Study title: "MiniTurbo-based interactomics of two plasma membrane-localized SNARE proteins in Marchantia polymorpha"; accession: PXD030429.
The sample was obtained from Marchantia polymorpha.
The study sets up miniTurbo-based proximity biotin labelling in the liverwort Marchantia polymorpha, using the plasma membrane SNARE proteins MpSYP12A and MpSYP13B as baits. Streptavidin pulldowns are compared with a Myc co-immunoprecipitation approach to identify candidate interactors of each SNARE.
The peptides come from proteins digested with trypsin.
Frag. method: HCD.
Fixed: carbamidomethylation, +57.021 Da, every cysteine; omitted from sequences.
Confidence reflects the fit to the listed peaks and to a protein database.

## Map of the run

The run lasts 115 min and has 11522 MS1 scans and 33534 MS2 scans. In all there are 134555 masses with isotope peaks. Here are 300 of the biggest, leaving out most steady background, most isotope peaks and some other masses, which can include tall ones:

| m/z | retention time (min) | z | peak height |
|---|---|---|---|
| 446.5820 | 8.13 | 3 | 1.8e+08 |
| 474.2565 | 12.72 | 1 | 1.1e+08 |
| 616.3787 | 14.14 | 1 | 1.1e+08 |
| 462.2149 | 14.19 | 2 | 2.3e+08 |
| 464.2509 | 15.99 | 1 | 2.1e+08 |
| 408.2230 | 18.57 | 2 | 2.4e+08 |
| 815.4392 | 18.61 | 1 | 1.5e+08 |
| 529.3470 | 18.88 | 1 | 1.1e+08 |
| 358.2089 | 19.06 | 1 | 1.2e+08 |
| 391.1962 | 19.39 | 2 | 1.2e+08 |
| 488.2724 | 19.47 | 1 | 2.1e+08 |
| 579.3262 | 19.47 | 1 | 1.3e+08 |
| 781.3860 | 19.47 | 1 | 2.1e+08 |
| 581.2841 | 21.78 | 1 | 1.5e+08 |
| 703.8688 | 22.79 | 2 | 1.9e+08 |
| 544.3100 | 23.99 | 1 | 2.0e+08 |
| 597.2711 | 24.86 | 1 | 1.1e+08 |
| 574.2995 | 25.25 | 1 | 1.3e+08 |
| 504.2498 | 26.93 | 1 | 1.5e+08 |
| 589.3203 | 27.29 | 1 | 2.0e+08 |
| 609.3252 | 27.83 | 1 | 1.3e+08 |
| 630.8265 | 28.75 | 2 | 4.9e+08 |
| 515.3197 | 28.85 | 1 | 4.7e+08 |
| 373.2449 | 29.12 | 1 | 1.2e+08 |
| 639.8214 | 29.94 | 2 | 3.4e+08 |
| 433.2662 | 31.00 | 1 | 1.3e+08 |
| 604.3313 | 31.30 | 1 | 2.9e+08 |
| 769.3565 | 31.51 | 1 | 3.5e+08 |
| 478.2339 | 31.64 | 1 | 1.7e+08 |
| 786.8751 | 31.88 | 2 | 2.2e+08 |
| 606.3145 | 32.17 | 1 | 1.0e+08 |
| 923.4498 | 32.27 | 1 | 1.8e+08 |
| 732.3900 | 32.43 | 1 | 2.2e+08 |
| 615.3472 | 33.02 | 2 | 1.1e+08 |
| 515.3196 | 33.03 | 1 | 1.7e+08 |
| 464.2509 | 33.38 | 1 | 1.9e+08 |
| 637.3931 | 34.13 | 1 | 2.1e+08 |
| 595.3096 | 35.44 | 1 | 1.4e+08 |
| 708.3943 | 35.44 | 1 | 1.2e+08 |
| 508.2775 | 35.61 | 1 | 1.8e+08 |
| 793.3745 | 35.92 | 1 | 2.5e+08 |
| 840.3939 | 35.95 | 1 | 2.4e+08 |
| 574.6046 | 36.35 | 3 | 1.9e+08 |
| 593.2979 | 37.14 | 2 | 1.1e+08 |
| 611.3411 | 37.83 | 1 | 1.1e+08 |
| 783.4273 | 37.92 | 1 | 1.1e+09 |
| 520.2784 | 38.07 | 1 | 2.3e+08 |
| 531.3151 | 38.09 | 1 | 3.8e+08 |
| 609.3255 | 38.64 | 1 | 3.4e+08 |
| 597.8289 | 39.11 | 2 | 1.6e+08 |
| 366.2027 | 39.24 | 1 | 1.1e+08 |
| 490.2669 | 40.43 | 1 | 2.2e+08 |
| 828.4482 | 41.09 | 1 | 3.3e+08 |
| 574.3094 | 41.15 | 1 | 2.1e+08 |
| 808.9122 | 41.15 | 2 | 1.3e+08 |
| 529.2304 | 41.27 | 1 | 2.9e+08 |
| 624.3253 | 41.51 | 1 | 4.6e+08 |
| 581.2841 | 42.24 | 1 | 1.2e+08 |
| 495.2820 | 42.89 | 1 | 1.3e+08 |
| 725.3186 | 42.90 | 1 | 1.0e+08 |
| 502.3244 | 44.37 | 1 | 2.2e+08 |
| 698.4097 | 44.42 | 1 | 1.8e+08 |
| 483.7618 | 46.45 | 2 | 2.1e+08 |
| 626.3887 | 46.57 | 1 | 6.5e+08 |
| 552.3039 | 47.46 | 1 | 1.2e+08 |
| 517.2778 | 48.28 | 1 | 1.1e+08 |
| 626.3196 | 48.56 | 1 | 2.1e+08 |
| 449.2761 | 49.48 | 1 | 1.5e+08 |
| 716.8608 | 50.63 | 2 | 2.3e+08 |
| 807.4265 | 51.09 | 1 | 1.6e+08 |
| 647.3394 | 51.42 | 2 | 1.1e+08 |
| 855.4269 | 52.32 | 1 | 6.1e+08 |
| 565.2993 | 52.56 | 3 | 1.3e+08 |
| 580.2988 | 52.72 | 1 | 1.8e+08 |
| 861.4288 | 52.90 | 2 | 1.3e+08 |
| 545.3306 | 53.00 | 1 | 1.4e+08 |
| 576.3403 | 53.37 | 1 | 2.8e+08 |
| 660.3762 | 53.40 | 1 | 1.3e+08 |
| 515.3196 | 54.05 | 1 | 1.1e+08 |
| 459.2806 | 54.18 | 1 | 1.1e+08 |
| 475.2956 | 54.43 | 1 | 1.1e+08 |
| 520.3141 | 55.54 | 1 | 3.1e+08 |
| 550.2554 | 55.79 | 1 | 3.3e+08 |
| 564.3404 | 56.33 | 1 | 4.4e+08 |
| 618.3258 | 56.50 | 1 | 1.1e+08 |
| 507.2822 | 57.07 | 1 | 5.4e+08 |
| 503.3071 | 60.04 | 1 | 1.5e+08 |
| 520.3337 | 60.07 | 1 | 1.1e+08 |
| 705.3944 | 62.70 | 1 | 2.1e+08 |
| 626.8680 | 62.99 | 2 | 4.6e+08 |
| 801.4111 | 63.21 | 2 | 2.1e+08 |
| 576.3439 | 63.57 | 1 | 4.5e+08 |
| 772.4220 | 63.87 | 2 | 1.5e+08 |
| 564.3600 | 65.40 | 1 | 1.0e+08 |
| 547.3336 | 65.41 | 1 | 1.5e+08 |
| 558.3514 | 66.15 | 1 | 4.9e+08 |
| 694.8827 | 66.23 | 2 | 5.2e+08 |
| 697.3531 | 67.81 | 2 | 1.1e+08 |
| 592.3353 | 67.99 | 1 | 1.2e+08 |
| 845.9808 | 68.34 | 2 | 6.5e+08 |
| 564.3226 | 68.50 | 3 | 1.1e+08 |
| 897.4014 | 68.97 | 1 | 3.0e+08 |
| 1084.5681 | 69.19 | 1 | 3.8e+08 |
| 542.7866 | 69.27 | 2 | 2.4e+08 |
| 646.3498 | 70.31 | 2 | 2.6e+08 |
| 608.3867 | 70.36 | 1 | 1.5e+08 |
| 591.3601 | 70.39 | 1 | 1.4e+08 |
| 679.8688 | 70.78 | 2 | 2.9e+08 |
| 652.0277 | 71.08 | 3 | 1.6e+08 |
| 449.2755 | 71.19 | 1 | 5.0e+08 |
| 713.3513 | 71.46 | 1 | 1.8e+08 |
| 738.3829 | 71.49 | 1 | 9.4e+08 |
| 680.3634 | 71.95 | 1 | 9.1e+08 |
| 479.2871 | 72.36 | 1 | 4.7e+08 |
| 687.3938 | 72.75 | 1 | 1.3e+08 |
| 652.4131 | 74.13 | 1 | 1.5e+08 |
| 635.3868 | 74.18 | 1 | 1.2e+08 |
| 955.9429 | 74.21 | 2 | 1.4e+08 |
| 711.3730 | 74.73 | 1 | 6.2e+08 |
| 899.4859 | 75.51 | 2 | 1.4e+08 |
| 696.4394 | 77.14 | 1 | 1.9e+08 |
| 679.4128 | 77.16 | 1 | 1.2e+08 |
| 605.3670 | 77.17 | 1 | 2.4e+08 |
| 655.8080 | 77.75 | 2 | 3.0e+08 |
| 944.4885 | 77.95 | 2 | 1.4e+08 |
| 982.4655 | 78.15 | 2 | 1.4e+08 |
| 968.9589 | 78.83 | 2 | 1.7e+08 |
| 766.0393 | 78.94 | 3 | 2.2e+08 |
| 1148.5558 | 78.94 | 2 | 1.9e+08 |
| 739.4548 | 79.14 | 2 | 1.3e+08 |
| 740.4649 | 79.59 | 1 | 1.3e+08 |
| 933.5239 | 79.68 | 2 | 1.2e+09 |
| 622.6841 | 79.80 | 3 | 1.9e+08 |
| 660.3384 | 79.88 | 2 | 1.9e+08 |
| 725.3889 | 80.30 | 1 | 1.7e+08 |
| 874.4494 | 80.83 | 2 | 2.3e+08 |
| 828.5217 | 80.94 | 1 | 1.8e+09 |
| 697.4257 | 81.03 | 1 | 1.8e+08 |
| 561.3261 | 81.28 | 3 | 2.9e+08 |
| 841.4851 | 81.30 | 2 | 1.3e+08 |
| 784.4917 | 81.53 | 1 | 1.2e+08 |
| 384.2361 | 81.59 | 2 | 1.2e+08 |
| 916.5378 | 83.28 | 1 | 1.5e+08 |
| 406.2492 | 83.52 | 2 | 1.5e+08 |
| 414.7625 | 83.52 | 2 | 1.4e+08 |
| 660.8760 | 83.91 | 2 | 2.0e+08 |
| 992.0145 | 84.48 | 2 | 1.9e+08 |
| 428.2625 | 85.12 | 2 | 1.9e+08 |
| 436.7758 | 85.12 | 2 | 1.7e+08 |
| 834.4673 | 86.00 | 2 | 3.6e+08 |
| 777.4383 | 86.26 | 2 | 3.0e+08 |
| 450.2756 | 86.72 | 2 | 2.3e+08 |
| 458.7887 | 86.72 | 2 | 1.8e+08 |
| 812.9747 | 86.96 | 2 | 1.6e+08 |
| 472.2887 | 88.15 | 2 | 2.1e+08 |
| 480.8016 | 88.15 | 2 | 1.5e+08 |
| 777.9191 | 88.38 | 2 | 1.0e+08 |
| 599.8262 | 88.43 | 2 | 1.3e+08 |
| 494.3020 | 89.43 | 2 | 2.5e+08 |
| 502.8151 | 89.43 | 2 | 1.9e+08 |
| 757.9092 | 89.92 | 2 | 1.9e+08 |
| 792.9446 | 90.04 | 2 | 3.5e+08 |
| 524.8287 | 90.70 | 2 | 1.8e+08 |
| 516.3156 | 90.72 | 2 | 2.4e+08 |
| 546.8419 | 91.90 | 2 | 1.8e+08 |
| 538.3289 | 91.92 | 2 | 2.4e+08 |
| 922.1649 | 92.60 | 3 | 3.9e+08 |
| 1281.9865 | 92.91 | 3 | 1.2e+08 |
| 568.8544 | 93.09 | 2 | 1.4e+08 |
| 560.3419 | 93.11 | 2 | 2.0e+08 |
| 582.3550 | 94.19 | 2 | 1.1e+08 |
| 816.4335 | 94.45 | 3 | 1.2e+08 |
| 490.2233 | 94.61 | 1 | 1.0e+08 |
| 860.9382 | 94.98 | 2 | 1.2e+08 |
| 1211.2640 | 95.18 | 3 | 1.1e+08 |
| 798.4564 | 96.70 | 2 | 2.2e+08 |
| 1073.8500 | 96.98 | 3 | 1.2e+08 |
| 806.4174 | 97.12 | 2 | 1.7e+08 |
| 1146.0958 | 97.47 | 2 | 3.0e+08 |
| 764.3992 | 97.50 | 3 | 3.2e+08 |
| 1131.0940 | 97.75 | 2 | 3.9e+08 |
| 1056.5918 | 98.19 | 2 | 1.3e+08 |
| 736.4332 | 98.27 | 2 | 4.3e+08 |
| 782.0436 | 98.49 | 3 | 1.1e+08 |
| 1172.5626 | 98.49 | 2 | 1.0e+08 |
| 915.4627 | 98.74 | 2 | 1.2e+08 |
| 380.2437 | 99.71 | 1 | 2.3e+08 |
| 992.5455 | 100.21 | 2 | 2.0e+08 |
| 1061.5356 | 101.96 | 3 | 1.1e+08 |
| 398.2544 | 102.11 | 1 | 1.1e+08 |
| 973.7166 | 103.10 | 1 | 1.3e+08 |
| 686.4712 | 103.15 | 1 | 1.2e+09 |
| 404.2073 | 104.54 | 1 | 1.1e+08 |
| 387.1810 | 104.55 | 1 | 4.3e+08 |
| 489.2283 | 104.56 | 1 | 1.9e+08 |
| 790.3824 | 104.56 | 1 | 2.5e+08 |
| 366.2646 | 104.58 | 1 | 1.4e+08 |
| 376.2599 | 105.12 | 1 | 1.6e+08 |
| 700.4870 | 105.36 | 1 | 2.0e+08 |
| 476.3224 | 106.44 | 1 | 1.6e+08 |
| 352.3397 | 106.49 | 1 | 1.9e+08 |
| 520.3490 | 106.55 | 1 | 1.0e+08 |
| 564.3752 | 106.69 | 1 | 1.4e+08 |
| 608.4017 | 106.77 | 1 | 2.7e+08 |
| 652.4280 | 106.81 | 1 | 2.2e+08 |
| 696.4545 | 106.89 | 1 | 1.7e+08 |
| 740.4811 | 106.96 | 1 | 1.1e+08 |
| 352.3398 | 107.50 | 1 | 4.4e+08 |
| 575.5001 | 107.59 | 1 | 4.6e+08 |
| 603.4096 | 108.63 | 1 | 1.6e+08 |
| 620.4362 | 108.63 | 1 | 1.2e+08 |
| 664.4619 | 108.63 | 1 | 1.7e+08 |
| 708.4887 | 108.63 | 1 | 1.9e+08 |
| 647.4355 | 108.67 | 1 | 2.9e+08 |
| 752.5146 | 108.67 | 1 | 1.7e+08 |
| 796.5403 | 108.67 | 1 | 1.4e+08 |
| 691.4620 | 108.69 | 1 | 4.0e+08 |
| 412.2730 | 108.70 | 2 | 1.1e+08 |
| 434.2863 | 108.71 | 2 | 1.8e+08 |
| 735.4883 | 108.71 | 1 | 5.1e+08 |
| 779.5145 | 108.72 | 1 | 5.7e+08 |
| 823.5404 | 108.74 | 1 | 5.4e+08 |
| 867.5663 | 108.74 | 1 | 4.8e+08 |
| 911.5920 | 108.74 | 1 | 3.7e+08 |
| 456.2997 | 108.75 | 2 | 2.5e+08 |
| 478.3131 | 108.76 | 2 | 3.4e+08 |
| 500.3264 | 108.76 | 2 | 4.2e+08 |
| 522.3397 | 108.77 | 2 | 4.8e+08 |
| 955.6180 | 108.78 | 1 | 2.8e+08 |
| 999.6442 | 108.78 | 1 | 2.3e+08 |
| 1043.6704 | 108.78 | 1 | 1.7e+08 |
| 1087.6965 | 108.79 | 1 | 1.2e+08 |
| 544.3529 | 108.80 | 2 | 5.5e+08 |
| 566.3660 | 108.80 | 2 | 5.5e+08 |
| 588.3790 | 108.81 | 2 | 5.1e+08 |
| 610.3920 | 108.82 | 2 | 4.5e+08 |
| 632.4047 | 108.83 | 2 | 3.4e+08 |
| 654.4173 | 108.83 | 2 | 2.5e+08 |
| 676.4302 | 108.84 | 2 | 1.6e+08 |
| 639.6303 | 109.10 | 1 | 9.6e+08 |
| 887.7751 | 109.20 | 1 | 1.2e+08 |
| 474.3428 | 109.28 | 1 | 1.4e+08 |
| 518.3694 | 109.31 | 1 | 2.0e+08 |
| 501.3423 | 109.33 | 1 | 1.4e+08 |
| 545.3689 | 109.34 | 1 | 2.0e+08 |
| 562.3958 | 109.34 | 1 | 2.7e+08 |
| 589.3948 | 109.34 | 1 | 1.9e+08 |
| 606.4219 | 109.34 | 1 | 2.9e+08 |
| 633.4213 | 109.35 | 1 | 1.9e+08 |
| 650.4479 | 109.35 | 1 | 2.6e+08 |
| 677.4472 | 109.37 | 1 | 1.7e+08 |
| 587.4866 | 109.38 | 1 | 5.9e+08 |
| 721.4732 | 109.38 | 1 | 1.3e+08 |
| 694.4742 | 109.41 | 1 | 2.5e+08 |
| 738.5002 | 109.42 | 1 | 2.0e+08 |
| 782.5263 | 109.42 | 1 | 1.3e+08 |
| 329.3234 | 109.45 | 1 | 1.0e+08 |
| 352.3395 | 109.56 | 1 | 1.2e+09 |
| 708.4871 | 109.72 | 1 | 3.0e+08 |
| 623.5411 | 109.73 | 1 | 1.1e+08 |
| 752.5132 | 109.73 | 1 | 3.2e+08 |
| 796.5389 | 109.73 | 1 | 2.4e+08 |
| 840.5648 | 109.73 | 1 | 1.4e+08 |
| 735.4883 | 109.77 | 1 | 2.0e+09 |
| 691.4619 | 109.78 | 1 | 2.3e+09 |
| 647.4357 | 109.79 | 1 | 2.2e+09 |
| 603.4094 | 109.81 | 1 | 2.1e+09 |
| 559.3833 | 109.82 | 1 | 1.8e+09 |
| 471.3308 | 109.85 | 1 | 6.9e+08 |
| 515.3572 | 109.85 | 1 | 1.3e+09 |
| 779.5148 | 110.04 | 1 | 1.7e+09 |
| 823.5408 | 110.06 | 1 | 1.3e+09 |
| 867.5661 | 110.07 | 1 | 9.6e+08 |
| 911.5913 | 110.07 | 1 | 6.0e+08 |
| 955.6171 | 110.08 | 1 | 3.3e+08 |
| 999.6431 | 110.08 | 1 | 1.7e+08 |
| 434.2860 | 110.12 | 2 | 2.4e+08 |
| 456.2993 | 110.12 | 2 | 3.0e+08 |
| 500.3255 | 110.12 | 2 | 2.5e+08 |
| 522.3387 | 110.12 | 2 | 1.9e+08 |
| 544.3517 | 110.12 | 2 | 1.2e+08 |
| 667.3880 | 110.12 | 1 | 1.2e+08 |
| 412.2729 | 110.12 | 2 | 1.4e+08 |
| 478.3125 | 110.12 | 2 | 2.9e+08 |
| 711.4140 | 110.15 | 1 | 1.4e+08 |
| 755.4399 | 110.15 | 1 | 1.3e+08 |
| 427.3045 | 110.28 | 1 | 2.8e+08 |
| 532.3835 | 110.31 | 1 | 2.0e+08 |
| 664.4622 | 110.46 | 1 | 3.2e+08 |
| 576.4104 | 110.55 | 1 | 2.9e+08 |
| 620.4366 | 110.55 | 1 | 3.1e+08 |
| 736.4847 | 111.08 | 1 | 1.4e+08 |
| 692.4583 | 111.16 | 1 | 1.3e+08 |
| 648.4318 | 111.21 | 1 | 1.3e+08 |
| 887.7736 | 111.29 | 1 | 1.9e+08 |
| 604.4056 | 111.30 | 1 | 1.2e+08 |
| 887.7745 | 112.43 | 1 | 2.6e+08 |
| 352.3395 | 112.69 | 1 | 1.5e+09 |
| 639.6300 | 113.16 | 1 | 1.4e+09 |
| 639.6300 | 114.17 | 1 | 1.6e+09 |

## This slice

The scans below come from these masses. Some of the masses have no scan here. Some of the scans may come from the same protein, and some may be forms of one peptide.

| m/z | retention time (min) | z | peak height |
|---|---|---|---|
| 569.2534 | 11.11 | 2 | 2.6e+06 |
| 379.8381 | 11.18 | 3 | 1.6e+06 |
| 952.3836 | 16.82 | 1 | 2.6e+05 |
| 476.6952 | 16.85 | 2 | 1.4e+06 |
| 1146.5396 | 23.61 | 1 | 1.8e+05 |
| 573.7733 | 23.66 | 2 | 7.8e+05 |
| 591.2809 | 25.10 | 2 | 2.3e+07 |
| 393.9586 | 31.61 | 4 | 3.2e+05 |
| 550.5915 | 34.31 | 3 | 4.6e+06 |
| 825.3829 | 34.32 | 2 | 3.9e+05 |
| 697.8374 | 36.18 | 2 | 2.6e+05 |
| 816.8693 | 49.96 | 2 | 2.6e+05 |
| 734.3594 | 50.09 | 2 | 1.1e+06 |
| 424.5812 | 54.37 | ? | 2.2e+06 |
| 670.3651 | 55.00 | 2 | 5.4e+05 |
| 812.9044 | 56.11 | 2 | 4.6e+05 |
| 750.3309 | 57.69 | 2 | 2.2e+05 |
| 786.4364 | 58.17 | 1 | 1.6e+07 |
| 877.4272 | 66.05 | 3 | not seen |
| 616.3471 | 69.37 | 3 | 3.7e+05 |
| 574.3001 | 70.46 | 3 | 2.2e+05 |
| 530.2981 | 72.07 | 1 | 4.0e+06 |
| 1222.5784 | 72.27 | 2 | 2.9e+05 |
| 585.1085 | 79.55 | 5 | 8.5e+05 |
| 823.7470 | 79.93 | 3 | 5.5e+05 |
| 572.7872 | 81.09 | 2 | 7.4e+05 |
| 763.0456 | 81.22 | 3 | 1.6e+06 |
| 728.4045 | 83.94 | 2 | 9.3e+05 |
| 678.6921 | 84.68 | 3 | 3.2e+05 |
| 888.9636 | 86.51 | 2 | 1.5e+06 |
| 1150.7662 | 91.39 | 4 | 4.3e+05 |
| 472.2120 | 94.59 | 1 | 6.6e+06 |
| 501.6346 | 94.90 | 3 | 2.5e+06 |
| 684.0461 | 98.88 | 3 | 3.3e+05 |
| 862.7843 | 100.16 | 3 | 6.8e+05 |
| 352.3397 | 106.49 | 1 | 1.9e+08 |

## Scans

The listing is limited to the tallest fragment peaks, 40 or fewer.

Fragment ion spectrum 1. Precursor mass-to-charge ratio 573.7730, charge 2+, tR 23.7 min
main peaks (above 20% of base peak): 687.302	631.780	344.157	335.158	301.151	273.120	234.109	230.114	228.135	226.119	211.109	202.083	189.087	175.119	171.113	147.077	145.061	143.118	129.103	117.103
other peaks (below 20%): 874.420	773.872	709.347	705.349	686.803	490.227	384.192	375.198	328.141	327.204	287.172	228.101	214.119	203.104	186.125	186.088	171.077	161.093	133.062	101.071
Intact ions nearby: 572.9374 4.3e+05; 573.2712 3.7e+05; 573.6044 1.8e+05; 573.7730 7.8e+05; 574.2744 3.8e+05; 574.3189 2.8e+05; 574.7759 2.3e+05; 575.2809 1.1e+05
Peaks accounted for: y2 +GA at 147.077, y3 +S at 234.109, y4 +T at 335.158, y10 at 874.420, b2 +SN at 202.083, b3 +A at 273.120, int QGTG at 344.157, imm. Q at 101.071
Plausible peptides:
1. SNAPQGTGVTSGA (0.85)
2. none of these (0.15)

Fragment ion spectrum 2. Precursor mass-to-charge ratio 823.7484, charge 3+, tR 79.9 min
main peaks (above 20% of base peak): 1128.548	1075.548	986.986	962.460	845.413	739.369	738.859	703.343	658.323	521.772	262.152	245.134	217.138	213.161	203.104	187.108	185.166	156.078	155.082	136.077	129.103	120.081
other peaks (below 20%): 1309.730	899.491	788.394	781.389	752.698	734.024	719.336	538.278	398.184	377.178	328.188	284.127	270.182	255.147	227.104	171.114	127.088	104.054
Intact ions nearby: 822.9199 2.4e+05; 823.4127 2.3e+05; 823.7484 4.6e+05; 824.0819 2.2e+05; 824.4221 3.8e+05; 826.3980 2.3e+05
Peaks accounted for: y2 +SR at 262.152, y3 +D at 377.178, y9^2+ at 521.772, y12^2+ +YAE at 703.343, y13^2+ +A at 738.859, y14^2+ +V at 788.394, y15^2+ +N at 845.413, y17^2+ +PW at 986.986, y20^2+ +GPE at 1128.548, y20^3+ at 752.698, b2 +VL at 213.161, b3 +G at 270.182, a2 at 185.166, int GP-28 at 127.088, int GP at 155.082, int LG at 171.114, int PE at 227.104, int GPE at 284.127, int PWN at 398.184, imm. Y at 136.077
Plausible peptides:
1. VLGPEPWNVAYAEPSIRPDDSR at M+1 (0.90)

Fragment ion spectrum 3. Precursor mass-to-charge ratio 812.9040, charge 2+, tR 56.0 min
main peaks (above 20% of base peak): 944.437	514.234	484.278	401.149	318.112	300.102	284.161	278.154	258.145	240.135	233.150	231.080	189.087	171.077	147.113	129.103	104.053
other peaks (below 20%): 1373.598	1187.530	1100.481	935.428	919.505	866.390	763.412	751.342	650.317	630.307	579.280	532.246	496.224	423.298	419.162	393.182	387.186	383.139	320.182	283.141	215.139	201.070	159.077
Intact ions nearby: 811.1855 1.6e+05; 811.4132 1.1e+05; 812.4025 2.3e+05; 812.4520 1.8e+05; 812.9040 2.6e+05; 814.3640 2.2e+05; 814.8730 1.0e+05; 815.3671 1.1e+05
Peaks accounted for: y1 +K at 147.113, y8 at 763.412, y10 +GV at 919.505, y1-18 at 129.103, b4-18 at 283.141
Plausible peptides:
1. GGSVTSTDGVGGNVFAAK at M+1 (0.60)
2. none of these (0.40)

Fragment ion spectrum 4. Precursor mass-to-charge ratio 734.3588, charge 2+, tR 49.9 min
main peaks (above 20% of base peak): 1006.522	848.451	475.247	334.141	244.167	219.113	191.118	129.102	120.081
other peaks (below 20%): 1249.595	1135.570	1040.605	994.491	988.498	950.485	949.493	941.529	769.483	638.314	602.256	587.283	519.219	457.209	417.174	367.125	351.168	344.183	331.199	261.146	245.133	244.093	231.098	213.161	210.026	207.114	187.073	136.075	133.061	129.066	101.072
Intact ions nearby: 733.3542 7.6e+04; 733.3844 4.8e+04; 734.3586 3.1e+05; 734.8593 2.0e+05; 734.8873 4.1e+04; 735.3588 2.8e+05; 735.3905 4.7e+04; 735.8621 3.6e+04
Peaks accounted for: y2 +PK at 244.167, y3 +S at 331.199, y5 +GS at 475.247, y6 +Y at 638.314, y8 +PL at 848.451, y9 +T at 949.493, y10 +G at 1006.522, y12 +DQ at 1249.595, b2 +FA at 219.113, b3 +D at 334.141, b5 +QG at 519.219, y1-18 at 129.102, y10-18 at 988.498, b6-18 at 602.256, a2 at 191.118, int AD at 187.073, int DQ at 244.093, imm. Q at 101.072, imm. F at 120.081, imm. Y at 136.075
Plausible peptides:
1. FADQGTPLYGSSPK (0.99)

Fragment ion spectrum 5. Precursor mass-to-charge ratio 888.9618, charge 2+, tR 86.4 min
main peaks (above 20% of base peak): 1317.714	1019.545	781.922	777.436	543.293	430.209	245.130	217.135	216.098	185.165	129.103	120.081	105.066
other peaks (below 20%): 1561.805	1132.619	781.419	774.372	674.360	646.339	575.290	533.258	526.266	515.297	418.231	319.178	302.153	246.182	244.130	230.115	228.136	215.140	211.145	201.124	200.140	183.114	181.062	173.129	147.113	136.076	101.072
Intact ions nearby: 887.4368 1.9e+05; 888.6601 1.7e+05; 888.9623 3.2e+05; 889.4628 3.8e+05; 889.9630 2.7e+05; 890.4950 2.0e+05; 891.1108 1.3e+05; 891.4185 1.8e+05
Peaks accounted for: y1 +K at 147.113, y2 +V at 246.182, y4 +GD at 418.231, y5 +D at 533.258, y6 +I at 646.339, y9 +PYI at 1019.545, y10 +I at 1132.619, y12 +GQ at 1317.714, y14^2+ +PF at 781.419, b2 +SQ at 216.098, y1-18 at 129.103, int IP at 211.145, int PF-28 at 217.135, int PF at 245.130, int PFG at 302.153, int QPFG at 430.209, int PFGQI at 543.293, imm. Q at 101.072, imm. F at 120.081, imm. Y at 136.076, y14^2+ isotope at 781.922
Plausible peptides:
1. SQPFGQIPYIIDGDVK (0.99)

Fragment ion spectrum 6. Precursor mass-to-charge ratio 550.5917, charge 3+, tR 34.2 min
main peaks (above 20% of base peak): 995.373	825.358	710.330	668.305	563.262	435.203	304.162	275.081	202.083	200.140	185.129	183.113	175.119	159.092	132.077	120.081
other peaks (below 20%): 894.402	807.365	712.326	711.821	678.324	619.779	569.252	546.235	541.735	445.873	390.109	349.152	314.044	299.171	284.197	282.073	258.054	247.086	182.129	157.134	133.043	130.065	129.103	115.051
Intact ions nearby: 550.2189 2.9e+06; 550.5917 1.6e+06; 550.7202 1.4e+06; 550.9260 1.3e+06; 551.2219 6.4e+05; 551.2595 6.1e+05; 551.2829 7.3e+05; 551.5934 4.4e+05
Peaks accounted for: y6 at 678.324, y7 +E at 807.365, y8 +S at 894.402, y10^2+ +GW at 569.252, y11^2+ +T at 619.779, y12^2+ +P at 668.305, y12^3+ at 445.873, y13^2+ +S at 711.821, y1-18 at 129.103, a2 at 200.140, imm. C(cam) at 133.043, imm. W at 159.092, y13^2+ isotope at 712.326
Plausible peptides:
1. QVSPTGWSEGECKGK (0.99)
Looks chimeric with: NCDFQMER, 2+, precursor 550.22. Ions: y1 at 175.119, b2 at 275.081, y2 at 304.162, b3 at 390.109, y3 at 435.203, y4 at 563.262, y5 at 710.330, y6 at 825.358

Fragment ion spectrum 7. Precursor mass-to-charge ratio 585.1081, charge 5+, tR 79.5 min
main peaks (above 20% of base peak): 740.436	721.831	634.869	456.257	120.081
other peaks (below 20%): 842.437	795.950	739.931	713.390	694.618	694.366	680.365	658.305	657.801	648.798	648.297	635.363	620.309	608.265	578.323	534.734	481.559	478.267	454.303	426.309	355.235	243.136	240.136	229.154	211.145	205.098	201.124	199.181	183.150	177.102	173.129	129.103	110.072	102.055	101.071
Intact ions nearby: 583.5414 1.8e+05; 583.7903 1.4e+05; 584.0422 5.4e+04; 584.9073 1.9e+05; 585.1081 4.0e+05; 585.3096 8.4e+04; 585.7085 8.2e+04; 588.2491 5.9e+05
Peaks accounted for: y4 at 456.257, y6 +KE at 713.390, y7 +E at 842.437, y8^2+ +L at 478.267, y10^2+ +SL at 578.323, y11^2+ +L at 634.869, y13^2+ +PL at 739.931, b2 +FG at 205.098, b11^2+ at 608.265, b12^2+ +V at 657.801, b13^2+ +Q at 721.831, b13^3+ at 481.559, b10-18^2+ at 534.734, b12-18^2+ at 648.798, a2 at 177.102, int LS-28 at 173.129, int PL-28 at 183.150, int LS at 201.124, int PL at 211.145, int LE at 243.136, imm. Q at 101.071, imm. E at 102.055, imm. H at 110.072, imm. F at 120.081, b12^2+ isotope at 658.305, y13^2+ isotope at 740.436
Plausible peptides:
1. FGNGLEHGHHEVQPLLSLLEKEPPSR at M+1 (0.90)

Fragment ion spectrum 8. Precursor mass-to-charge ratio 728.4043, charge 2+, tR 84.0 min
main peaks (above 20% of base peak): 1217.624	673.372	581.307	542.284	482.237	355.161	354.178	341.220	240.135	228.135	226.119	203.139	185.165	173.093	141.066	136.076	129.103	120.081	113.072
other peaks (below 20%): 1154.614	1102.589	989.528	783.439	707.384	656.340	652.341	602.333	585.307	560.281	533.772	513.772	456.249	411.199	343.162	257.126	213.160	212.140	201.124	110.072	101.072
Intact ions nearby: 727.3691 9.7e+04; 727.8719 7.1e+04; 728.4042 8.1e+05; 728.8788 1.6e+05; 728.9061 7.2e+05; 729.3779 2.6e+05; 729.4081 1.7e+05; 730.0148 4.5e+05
Peaks accounted for: y2 +IA at 203.139, y8 at 783.439, b2 +IN at 228.135, b3 +I at 341.220, b5 +FN at 602.333, b6 +A at 673.372, b11 at 1154.614, b5-17 at 585.307, b6-17 at 656.340, int QGA at 257.126, int PQQ at 354.178, int NAPQ at 411.199, int PQQGA at 482.237, int PQQGAV at 581.307, imm. Q at 101.072, imm. F at 120.081
Plausible peptides:
1. INIFNAPQQGAVIA (0.90)

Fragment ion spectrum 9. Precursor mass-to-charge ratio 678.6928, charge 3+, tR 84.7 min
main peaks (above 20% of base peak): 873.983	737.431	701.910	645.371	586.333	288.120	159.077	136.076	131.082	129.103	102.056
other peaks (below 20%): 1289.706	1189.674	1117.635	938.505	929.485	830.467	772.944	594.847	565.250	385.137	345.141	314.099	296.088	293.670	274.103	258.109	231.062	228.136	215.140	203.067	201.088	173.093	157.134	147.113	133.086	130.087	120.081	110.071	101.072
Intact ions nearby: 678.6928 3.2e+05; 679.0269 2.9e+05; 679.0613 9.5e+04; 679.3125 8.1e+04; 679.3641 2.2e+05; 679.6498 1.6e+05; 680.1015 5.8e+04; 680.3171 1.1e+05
Peaks accounted for: y1 +K at 147.113, y10 at 1117.635, y11^2+ +A at 594.847, y12 +T at 1289.706, y12^2+ at 645.371, y13^2+ +L at 701.910, y14^2+ +A at 737.431, y15^2+ +A at 772.944, y16^2+ +D at 830.467, y17^2+ +S at 873.983, y18^2+ +E at 938.505, b2 +SA at 159.077, b3 +E at 288.120, y1-18 at 129.103, y1-17 at 130.087, y11-17^2+ at 586.333, y18-18^2+ at 929.485, a2 at 131.082, int TA at 173.093, int AE at 201.088, int SD at 203.067, int LT at 215.140, int DAA at 258.109, int SDA at 274.103, int SDAA at 345.141, imm. E at 102.056
Plausible peptides:
1. SAESDAALTATTEKIVEGLK (0.99)

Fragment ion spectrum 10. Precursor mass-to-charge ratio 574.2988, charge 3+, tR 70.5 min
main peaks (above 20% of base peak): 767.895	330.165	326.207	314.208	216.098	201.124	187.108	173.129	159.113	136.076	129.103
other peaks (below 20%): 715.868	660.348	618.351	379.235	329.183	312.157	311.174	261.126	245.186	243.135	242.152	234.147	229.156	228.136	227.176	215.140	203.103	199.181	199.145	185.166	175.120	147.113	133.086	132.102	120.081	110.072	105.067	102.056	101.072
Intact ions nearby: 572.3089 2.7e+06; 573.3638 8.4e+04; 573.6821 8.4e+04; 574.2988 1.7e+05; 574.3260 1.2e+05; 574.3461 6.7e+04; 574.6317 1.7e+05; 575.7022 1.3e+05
Peaks accounted for: y1 +K at 147.113, y2 +S at 234.147, y6 at 618.351, y12^2+ at 660.348, y14^2+ +SQ at 767.895, b2 +SV at 187.108, y1-18 at 129.103, y4-17^2+ at 215.140, y13-17^2+ at 715.868, a2 at 159.113, imm. Q at 101.072, imm. E at 102.056
Plausible peptides:
1. SVSQMEELAKGDVLSK (0.90)

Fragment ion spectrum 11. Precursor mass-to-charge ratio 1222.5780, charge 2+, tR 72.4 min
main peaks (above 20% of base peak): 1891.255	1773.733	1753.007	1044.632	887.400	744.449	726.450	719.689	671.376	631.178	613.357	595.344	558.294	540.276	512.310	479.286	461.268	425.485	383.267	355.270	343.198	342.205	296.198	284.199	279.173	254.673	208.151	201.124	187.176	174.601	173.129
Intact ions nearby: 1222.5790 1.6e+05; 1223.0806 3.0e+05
Peaks accounted for: y4 at 461.268, y16^2+ at 887.400, b4 at 343.198, b6 +SQ at 558.294, b7 +L at 671.376, b6-18 at 540.276
Plausible peptides:
1. AAVTSQLPGETDEEYAAYSSQVK (0.60)
2. none of these (0.40)

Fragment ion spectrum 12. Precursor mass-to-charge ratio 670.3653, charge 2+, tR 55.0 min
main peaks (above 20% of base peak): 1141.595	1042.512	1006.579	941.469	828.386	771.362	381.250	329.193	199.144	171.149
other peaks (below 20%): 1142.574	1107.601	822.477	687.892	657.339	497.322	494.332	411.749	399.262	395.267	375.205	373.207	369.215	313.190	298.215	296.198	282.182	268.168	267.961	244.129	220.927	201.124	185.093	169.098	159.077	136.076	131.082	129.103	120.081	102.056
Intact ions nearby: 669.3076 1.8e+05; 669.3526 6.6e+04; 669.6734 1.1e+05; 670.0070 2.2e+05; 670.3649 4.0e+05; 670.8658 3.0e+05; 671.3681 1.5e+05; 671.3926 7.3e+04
Peaks accounted for: y3 +GPR at 329.193, y7 at 771.362, y8 +G at 828.386, y9 +I at 941.469, y10 +T at 1042.512, y11 +V at 1141.595, b2 +VV at 199.144, b3 +V at 298.215, b4 +T at 399.262, b4-18 at 381.250, b5-18 at 494.332, a2 at 171.149, int VT at 201.124, int IGP at 268.168, int TIGP at 369.215, imm. E at 102.056
Plausible peptides:
1. VVVTIGPTEDGPR (0.99)

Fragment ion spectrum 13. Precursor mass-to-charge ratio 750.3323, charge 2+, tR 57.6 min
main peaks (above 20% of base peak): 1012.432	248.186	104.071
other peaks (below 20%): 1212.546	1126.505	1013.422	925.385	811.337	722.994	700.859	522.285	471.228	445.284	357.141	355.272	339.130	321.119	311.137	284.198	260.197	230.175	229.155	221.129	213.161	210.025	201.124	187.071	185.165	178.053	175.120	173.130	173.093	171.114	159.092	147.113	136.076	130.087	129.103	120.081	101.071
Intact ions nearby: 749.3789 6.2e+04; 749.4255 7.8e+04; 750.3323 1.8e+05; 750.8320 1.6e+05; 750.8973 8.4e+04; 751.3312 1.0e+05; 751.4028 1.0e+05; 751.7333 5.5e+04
Peaks accounted for: y1 +K at 147.113, y2 +I at 260.197, y4 +MM at 522.285, y6 +CE at 811.337, y7 +N at 925.385, y8 +S at 1012.432, y10 +SL at 1212.546, b2 +EG at 187.071, y1-18 at 129.103, y1-17 at 130.087, b4-18 at 357.141
Plausible peptides:
1. EGTSLSNCEMMIK (0.99)

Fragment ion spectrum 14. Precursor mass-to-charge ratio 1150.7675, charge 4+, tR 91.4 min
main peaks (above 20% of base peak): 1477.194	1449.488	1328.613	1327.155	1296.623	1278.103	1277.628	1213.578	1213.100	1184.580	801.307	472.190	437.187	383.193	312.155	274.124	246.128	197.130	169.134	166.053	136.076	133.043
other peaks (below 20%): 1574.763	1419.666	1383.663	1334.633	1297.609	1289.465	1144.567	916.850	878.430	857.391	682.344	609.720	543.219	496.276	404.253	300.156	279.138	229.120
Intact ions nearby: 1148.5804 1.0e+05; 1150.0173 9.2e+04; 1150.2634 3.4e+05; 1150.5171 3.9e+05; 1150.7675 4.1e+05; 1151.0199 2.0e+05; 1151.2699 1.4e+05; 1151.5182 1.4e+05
Peaks accounted for: y3 +KEK at 404.253, y5 +YD at 682.344, y19^2+ at 1184.580, y20^2+ +G at 1213.100, y22^2+ +VE at 1327.155, y23^2+ +I at 1383.663, y27^2+ at 1574.763, b2 +CI at 274.124, b3 +Y at 437.187, b6 +CGF at 801.307, b10 at 1289.465, b11 +C at 1449.488, a1 at 133.043, a2 at 246.128, int DAI at 300.156, int PVD at 312.155, int PVDA at 383.193, int CPVD at 472.190, int PVDAI at 496.276, imm. Y at 136.076
Plausible peptides:
1. CIYCGFCQEACPVDAIVEGPNFEFVTETHEELLYDKEK at M+3 (0.85)
2. none of these (0.15)

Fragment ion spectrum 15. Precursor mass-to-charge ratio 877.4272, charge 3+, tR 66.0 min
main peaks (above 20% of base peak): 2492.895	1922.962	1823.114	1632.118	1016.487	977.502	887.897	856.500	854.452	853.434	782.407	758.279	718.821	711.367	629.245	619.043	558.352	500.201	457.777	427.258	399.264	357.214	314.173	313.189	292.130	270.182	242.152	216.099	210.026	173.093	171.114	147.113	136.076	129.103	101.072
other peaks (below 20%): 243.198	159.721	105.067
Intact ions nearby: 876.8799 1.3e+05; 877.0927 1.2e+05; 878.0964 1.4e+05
Peaks accounted for: y1 +K at 147.113, y6 at 711.367, y7 +A at 782.407, y8 +A at 853.434, y9 +Y at 1016.487, b5 at 427.258, b9 at 856.500, y1-18 at 129.103, y3-17 at 357.214, int AAV at 242.152, int PGETD at 500.201, int PGETDE at 629.245, imm. Q at 101.072, imm. Y at 136.076
Plausible peptides:
1. GKAAVTSQLPGETDEEYAAYSSQVK at M+1 (0.90)

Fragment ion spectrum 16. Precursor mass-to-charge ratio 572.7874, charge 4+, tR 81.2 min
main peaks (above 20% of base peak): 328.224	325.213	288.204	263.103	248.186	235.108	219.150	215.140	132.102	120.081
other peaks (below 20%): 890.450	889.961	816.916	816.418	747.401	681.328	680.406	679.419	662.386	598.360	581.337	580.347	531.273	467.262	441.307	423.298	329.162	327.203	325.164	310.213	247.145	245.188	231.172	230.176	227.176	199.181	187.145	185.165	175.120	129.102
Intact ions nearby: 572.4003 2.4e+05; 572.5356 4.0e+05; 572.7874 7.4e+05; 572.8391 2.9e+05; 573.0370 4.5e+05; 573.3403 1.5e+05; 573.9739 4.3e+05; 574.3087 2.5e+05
Peaks accounted for: y1 +R at 175.120, y2 +L at 288.204, y6 at 747.401, y14^2+ at 816.418, b2 +VF at 247.145, a2 at 219.150, imm. F at 120.081, y14^2+ isotope at 816.916
Plausible peptides:
1. VFDFFDENKDGLISKEDLR at M+1 (0.90)

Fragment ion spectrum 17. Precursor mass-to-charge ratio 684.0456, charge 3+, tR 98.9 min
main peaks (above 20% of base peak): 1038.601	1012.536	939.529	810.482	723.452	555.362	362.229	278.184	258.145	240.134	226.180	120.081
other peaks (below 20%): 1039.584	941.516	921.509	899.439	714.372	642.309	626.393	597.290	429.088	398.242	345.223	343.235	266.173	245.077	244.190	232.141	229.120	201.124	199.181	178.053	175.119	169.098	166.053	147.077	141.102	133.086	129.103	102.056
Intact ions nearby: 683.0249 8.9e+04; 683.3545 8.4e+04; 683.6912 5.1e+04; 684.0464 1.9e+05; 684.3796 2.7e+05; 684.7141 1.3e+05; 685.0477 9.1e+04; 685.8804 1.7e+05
Peaks accounted for: y1 +R at 175.119, y2 +G at 232.141, y3 +I at 345.223, y5 +PL at 555.362, y5^2+ at 278.184, y6 +A at 626.393, y7 +P at 723.452, y7^2+ at 362.229, y8 +S at 810.482, y9 +E at 939.529, y10 +V at 1038.601, b3 +GSL at 258.145, b7 at 714.372, b9 +AN at 899.439, b10 +L at 1012.536, y9-18 at 921.509, b3-18 at 240.134, b6-18 at 597.290, int PA-28 at 141.102, int PA at 169.098, int SL at 201.124, int LD at 229.120, int DE at 245.077, int VANL at 398.242, imm. E at 102.056
Plausible peptides:
1. GSLLDEVANLVESPAPLIGR (0.99)

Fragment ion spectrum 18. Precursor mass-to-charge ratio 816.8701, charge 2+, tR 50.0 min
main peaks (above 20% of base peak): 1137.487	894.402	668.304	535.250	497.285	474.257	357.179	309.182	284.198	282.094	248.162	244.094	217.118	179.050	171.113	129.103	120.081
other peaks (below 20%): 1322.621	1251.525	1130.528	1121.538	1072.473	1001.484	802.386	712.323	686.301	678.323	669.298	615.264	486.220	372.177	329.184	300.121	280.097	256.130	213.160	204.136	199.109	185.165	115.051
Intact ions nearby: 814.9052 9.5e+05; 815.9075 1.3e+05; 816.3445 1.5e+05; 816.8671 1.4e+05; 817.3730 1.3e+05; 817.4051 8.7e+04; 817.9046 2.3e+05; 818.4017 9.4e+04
Against scan 6, this peptide measures about 17.03 Da lighter. The peaks in common include scan 6's y6, y8 and y12^2+.
Peaks accounted for: y2 +GK at 204.136, y6 at 678.323, y8 +SE at 894.402, y10 +GW at 1137.487, y12^2+ +PT at 668.304, y1-18 at 129.103, b6-18 at 535.250
Plausible peptides:
1. [Gln->pyro-Glu]-QVSPTGWSEGECKGK (0.90)

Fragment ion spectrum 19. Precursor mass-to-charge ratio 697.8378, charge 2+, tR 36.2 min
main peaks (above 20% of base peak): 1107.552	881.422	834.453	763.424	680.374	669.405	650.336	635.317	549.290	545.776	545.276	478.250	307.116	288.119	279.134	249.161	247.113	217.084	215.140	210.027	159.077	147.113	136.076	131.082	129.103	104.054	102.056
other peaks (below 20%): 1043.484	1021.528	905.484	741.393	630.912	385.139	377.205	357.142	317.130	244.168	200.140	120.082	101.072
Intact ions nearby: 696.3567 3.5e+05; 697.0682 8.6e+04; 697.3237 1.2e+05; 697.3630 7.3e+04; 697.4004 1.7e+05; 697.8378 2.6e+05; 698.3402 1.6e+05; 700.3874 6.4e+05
Compared with scan 9, the neutral mass is about 639.40 Da lighter. Recurring here: scan 9's b2, b3 and y1. Shifted by that mass: that scan's y10 to 478.250 (y4 here).
Peaks accounted for: y1 +K at 147.113, y3 +TE at 377.205, y4 +T at 478.250, y5 +A at 549.290, y6 +T at 650.336, y7 +L at 763.424, y8 +A at 834.453, y9 +A at 905.484, y11 +SD at 1107.552, b2 +SA at 159.077, b3 +E at 288.119, y1-18 at 129.103, y11-18^2+ at 545.276, y11-17^2+ at 545.776, b4-18 at 357.142, a2 at 131.082, int LT at 215.140, int ES at 217.084, imm. E at 102.056
Plausible peptides:
1. SAESDAALTATTEK (0.99)

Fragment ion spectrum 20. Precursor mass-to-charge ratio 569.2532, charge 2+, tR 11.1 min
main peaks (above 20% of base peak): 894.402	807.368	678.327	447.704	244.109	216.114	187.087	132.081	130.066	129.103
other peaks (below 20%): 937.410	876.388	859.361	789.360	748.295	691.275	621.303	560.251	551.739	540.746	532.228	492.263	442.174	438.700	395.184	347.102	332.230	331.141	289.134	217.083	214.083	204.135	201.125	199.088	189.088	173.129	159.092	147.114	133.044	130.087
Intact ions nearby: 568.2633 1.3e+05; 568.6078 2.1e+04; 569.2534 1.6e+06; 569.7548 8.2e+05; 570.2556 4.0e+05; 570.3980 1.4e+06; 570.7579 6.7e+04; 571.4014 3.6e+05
Compared with scan 6, this peptide measures about 512.26 Da lighter. The peaks in common include scan 6's y6, y7 and y8.
Peaks accounted for: y1 +K at 147.114, y2 +G at 204.135, y3 +K at 332.230, y4 +C at 492.263, y5 +E at 621.303, y6 +G at 678.327, y7 +E at 807.368, y8 +S at 894.402, y8^2+ at 447.704, y9^2+ +W at 540.746, b2 +GW at 244.109, b3 +S at 331.141, y1-18 at 129.103, y1-17 at 130.087, y7-18 at 789.360, y7-18^2+ at 395.184, y8-18 at 876.388, y8-18^2+ at 438.700, y9-17^2+ at 532.228, b4-18 at 442.174, a2 at 216.114, p-18^2+ at 560.251, int SE-28 at 189.088, int SE at 217.083, int CK at 289.134, int GEC at 347.102, imm. C(cam) at 133.044, imm. W at 159.092
Plausible peptides:
1. GWSEGECKGK (0.99)

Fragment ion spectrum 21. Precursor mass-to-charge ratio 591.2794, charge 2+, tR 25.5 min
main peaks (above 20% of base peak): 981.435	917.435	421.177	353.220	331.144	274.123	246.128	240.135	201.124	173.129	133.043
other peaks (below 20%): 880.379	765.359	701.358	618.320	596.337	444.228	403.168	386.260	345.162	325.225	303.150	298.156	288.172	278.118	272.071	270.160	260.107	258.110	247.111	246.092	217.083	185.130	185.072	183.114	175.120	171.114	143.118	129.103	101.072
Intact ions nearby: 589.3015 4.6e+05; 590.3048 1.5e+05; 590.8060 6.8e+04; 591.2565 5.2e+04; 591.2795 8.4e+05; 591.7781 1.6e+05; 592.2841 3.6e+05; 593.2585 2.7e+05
Peaks accounted for: y1 +R at 175.120, y5 at 618.320, y6 +M[Oxidation] at 765.359, y7 +D at 880.379, y8 +T at 981.435, b2 +TV at 201.124, y6-64 at 701.358, y8-64 at 917.435, b2-18 at 183.114, a2 at 173.129, imm. Q at 101.072
Plausible peptides:
1. TVTDM[Oxidation]SDQLR (0.99)

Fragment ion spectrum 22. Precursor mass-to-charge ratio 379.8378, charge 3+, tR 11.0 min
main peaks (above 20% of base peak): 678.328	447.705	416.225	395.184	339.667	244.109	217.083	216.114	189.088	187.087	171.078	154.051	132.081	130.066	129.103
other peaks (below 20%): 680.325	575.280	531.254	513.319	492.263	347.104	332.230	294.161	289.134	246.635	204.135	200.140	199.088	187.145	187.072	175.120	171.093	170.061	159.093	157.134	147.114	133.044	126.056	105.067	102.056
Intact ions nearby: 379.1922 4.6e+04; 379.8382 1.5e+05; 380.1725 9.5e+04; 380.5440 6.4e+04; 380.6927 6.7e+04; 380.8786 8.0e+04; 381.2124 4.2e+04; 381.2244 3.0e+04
Same neutral mass as scan 20, at another charge and at about the same time. Shared peaks include scan 20's b2, y1, y2, y3, y4, y6 and y8^2+.
Peaks accounted for: y1 +K at 147.114, y2 +G at 204.135, y3 +K at 332.230, y4 +C at 492.263, y4^2+ at 246.635, y6 +GE at 678.328, y6^2+ at 339.667, y8^2+ +SE at 447.705, b2 +GW at 244.109, y1-18 at 129.103, y7-18^2+ at 395.184, a2 at 216.114, int GEC at 347.104, imm. E at 102.056, imm. C(cam) at 133.044, imm. W at 159.093
Plausible peptides:
1. GWSEGECKGK (0.99)

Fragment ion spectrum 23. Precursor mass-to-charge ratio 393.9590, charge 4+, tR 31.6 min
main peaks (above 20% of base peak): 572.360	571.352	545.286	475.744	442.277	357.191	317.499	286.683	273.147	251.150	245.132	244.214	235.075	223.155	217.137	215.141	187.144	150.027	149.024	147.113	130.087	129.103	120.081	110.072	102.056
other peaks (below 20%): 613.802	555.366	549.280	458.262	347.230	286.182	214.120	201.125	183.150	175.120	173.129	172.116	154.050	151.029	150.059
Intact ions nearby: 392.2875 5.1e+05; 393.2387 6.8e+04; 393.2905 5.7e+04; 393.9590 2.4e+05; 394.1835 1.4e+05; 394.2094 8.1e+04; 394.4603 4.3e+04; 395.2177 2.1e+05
Peaks accounted for: y1 +K at 147.113, y3 +SL at 347.230, b2 +HI at 251.150, b8^2+ at 475.744, b8^3+ at 317.499, b9^2+ +F at 549.280, b10^2+ +E at 613.802, y1-18 at 129.103, y1-17 at 130.087, y4-18 at 458.262, a2 at 223.155, imm. E at 102.056, imm. H at 110.072, imm. F at 120.081
Plausible peptides:
1. HIKGDRQDFESLK (0.90)

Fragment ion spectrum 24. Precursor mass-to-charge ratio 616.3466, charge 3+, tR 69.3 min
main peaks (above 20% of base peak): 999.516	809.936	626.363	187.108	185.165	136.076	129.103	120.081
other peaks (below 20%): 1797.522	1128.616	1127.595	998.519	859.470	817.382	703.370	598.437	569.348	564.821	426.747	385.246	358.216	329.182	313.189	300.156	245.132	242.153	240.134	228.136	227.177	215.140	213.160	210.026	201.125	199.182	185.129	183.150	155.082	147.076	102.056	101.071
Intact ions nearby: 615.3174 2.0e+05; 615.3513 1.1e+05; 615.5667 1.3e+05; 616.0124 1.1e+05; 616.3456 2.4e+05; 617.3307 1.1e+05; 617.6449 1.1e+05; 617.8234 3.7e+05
Peaks accounted for: y5 at 569.348, y6 +G at 626.363, y14^2+ at 809.936, y15^2+ +V at 859.470, y4-17^2+ at 228.136, int TIN at 329.182, imm. E at 102.056, imm. F at 120.081, imm. Y at 136.076
Plausible peptides:
1. KVTINYPFEKGPLSPR at M+1 (0.85)
2. none of these (0.15)

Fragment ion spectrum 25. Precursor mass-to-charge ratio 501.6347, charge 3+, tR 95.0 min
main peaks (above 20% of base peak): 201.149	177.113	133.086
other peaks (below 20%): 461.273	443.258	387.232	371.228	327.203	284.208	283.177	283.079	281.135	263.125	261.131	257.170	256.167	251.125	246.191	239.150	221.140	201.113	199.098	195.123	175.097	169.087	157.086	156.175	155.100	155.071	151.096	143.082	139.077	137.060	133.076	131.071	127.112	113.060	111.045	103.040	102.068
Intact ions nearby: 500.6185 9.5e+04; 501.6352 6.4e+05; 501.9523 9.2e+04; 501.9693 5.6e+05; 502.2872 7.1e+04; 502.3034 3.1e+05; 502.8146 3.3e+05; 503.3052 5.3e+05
Peaks accounted for: nothing assigned
Plausible peptides: unidentified

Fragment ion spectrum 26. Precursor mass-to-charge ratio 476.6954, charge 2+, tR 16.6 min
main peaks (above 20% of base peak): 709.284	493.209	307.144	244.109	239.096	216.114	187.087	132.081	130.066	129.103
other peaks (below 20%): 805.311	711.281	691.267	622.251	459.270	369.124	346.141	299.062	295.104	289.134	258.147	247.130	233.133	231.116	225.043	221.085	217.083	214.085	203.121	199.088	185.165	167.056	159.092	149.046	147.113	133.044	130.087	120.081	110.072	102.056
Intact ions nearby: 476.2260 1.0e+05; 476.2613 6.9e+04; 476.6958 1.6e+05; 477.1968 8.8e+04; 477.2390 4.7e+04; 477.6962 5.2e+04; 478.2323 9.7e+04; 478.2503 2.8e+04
Against scan 22, the neutral mass is about 185.12 Da lighter. Shared peaks include scan 22's b2 and y1. Moved by the same mass: scan 22's y4 to 307.144 (y2 here), y6 to 493.209 (y4 here).
Peaks accounted for: y1 +K at 147.113, y2 +C at 307.144, y4 +GE at 493.209, y5 +E at 622.251, y6 +S at 709.284, b2 +GW at 244.109, y1-18 at 129.103, y1-17 at 130.087, y2-18 at 289.134, y6-18 at 691.267, y6-18^2+ at 346.141, a2 at 216.114, int SE at 217.083, imm. E at 102.056, imm. C(cam) at 133.044, imm. W at 159.092
Plausible peptides:
1. GWSEGECK (0.99)

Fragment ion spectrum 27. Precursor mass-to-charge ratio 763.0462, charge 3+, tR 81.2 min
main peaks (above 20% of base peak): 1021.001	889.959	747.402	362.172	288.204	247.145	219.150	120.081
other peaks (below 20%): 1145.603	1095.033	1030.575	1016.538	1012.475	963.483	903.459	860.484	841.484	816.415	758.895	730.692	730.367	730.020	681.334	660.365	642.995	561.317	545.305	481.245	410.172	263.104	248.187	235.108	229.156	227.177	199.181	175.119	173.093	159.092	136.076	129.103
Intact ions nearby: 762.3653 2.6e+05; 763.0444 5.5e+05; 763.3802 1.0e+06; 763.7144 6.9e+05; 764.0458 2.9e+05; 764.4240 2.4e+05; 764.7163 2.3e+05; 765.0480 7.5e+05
Peaks accounted for: y1 +R at 175.119, y2 +L at 288.204, y5 +KED at 660.365, y6 +S at 747.402, y7 +I at 860.484, y9 +GL at 1030.575, y10 +D at 1145.603, y13^2+ +ENK at 758.895, y14^2+ +D at 816.415, y15^2+ +F at 889.959, y16^2+ +F at 963.483, y17^2+ +D at 1021.001, y18^3+ +F at 730.020, b2 +VF at 247.145, b3 +D at 362.172, y6-17 at 730.367, y17-17^2+ at 1012.475, a2 at 219.150, int LI-28 at 199.181, int LI at 227.177, int FD-28 at 235.108, int FD at 263.104, int FDF at 410.172, imm. F at 120.081
Plausible peptides:
1. VFDFFDENKDGLISKEDLR (0.99)

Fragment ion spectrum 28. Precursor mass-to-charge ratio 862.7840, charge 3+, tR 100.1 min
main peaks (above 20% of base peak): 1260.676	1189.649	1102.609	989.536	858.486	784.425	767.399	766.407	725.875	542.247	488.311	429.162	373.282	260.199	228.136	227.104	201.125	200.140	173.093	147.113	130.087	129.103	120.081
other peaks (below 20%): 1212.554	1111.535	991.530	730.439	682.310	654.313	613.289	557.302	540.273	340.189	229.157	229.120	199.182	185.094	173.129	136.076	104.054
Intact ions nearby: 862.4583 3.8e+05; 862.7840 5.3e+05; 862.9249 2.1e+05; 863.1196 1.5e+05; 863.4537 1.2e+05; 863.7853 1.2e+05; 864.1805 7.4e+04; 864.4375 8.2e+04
Peaks accounted for: y1 +K at 147.113, y2 +L at 260.199, y3 +L at 373.282, y4 +D at 488.311, y6 +EI at 730.439, y7 +Q at 858.486, y8 +M at 989.536, y9 +I at 1102.609, y10 +S at 1189.649, y11 +A at 1260.676, b2 +QV at 228.136, b5 +SLE at 557.302, b7 +NI at 784.425, b11 at 1212.554, y1-18 at 129.103, y1-17 at 130.087, b5-17 at 540.273, b6-17 at 654.313, b7-18 at 766.407, b7-17 at 767.399, a2 at 200.140, int SL-28 at 173.129, int PS at 185.094, int SL at 201.125, int DL at 229.120, int PSED at 429.162, int PSEDL at 542.247, int PSEDLA at 613.289, imm. M at 104.054
Plausible peptides:
1. QVSLENIPSEDLASIMQEIDLLK at M+1 (0.99)

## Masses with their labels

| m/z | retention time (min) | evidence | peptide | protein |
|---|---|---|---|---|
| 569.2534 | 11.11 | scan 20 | GWSEGECKGK | SH3 domain-containing protein (A0AAF6C106) |
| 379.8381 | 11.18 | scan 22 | GWSEGECKGK | SH3 domain-containing protein (A0AAF6C106) |
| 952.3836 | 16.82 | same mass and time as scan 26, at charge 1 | GWSEGECK | SH3 domain-containing protein (A0AAF6C106) |
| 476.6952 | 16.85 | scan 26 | GWSEGECK | SH3 domain-containing protein (A0AAF6C106) |
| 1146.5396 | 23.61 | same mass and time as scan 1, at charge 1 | SNAPQGTGVTSGA | SH3 domain-containing protein (A0AAF6C106) |
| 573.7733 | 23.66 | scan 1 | SNAPQGTGVTSGA | SH3 domain-containing protein (A0AAF6C106) |
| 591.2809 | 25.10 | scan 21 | TVTDM[Oxidation]SDQLR | Uncharacterized protein (A0AAF6BJQ5) |
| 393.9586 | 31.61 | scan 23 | HIKGDRQDFESLK | NAD-dependent epimerase/dehydratase domain-containing protein (A0A176WJZ0) |
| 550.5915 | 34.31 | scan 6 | QVSPTGWSEGECKGK | SH3 domain-containing protein (A0AAF6C106) |
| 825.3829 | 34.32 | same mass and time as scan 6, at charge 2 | QVSPTGWSEGECKGK | SH3 domain-containing protein (A0AAF6C106) |
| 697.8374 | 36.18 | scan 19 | SAESDAALTATTEK | Uncharacterized protein (A0AAF6BJQ5) |
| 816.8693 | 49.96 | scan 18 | [Gln->pyro-Glu]-QVSPTGWSEGECKGK | SH3 domain-containing protein (A0AAF6C106) |
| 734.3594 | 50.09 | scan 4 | FADQGTPLYGSSPK | glutathione transferase (A0A176VP93) |
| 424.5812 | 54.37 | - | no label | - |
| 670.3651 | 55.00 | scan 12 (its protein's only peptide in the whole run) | VVVTIGPTEDGPR | NAD(P)-binding domain-containing protein (A0A176VIE5) (rests on one peptide) |
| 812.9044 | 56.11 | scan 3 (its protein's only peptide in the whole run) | GGSVTSTDGVGGNVFAAK at M+1 (uncertain) | non-specific serine/threonine protein kinase (A0A176WAL4), if the peptide is right (rests on one peptide) |
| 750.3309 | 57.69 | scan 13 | EGTSLSNCEMMIK | EF-hand domain-containing protein (A0A176VP49) |
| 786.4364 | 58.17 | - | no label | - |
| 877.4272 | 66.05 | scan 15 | GKAAVTSQLPGETDEEYAAYSSQVK at M+1 | NAD-dependent epimerase/dehydratase domain-containing protein (A0A176WJZ0) |
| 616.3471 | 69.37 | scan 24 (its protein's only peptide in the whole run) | KVTINYPFEKGPLSPR at M+1 | 4Fe-4S ferredoxin-type domain-containing protein (A0A176VQ89) (rests on one peptide) |
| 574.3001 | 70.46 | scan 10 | SVSQMEELAKGDVLSK | glycine--tRNA ligase (A0A176VQ75) |
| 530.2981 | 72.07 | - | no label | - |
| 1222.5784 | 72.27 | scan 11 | AAVTSQLPGETDEEYAAYSSQVK (uncertain) | NAD-dependent epimerase/dehydratase domain-containing protein (A0A176WJZ0), if the peptide is right |
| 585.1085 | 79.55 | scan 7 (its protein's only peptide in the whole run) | FGNGLEHGHHEVQPLLSLLEKEPPSR at M+1 | non-specific serine/threonine protein kinase (A0A176WAL4) (rests on one peptide) |
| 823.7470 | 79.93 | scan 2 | VLGPEPWNVAYAEPSIRPDDSR at M+1 | glycine--tRNA ligase (A0A176VQ75) |
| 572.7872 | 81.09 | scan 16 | VFDFFDENKDGLISKEDLR at M+1 | EF-hand domain-containing protein (A0A176VP49) |
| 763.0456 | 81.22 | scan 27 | VFDFFDENKDGLISKEDLR | EF-hand domain-containing protein (A0A176VP49) |
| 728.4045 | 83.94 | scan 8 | INIFNAPQQGAVIA | Uncharacterized protein (A0AAF6BJQ5) |
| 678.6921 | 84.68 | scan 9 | SAESDAALTATTEKIVEGLK | Uncharacterized protein (A0AAF6BJQ5) |
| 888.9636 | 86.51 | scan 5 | SQPFGQIPYIIDGDVK | glutathione transferase (A0A176VP93) |
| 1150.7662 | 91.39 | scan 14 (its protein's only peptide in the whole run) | CIYCGFCQEACPVDAIVEGPNFEFVTETHEELLYDKEK at M+3 | 4Fe-4S ferredoxin-type domain-containing protein (A0A176VQ89) (rests on one peptide) |
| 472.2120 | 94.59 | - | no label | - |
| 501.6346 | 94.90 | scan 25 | no label | - |
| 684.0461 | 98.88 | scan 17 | GSLLDEVANLVESPAPLIGR | glycine--tRNA ligase (A0A176VQ75) |
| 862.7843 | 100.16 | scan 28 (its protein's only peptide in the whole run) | QVSLENIPSEDLASIMQEIDLLK at M+1 | non-specific serine/threonine protein kinase (A0A176WAL4) (rests on one peptide) |
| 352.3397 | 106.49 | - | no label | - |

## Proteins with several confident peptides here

- Scans 1, 6, 18, 20, 22 and 26: 4 peptides of SH3 domain-containing protein (Mp_7g18190, A0AAF6C106). These scans cover residues 294-306 and 345-359 of its 383 residues.
- Scans 2, 10 and 17: 3 peptides of glycine--tRNA ligase (AXG93_4804s1110, A0A176VQ75). These scans cover residues 84-105, 578-597 and 885-900 of its 1010 residues.
- Scans 4 and 5: 2 peptides of glutathione transferase (AXG93_412s1020, A0A176VP93). These scans cover residues 49-64 and 79-92 of its 217 residues.
- Scans 7 and 28: 2 peptides of non-specific serine/threonine protein kinase (AXG93_1762s1220, A0A176WAL4). These scans cover residues 230-252 and 1185-1210 of its 1683 residues. Scan 3 may belong here too.
- Scans 8, 9, 19 and 21: 4 peptides of Uncharacterized protein (Mp_5g18410, A0AAF6BJQ5). These scans cover residues 81-90, 96-109 and 229-248 of its 1079 residues.
- Scans 13, 16 and 27: 2 peptides of EF-hand domain-containing protein (AXG93_2675s1220, A0A176VP49). These scans cover residues 96-114 and 205-217 of its 243 residues.
- Scans 14 and 24: 2 peptides of 4Fe-4S ferredoxin-type domain-containing protein (AXG93_496s1130, A0A176VQ89). These scans cover residues 88-103 and 159-196 of its 219 residues.
- Scans 15 and 23: 2 peptides of NAD-dependent epimerase/dehydratase domain-containing protein (AXG93_3822s1230, A0A176WJZ0). These scans cover residues 124-161 of its 420 residues. Scan 11 may belong here too.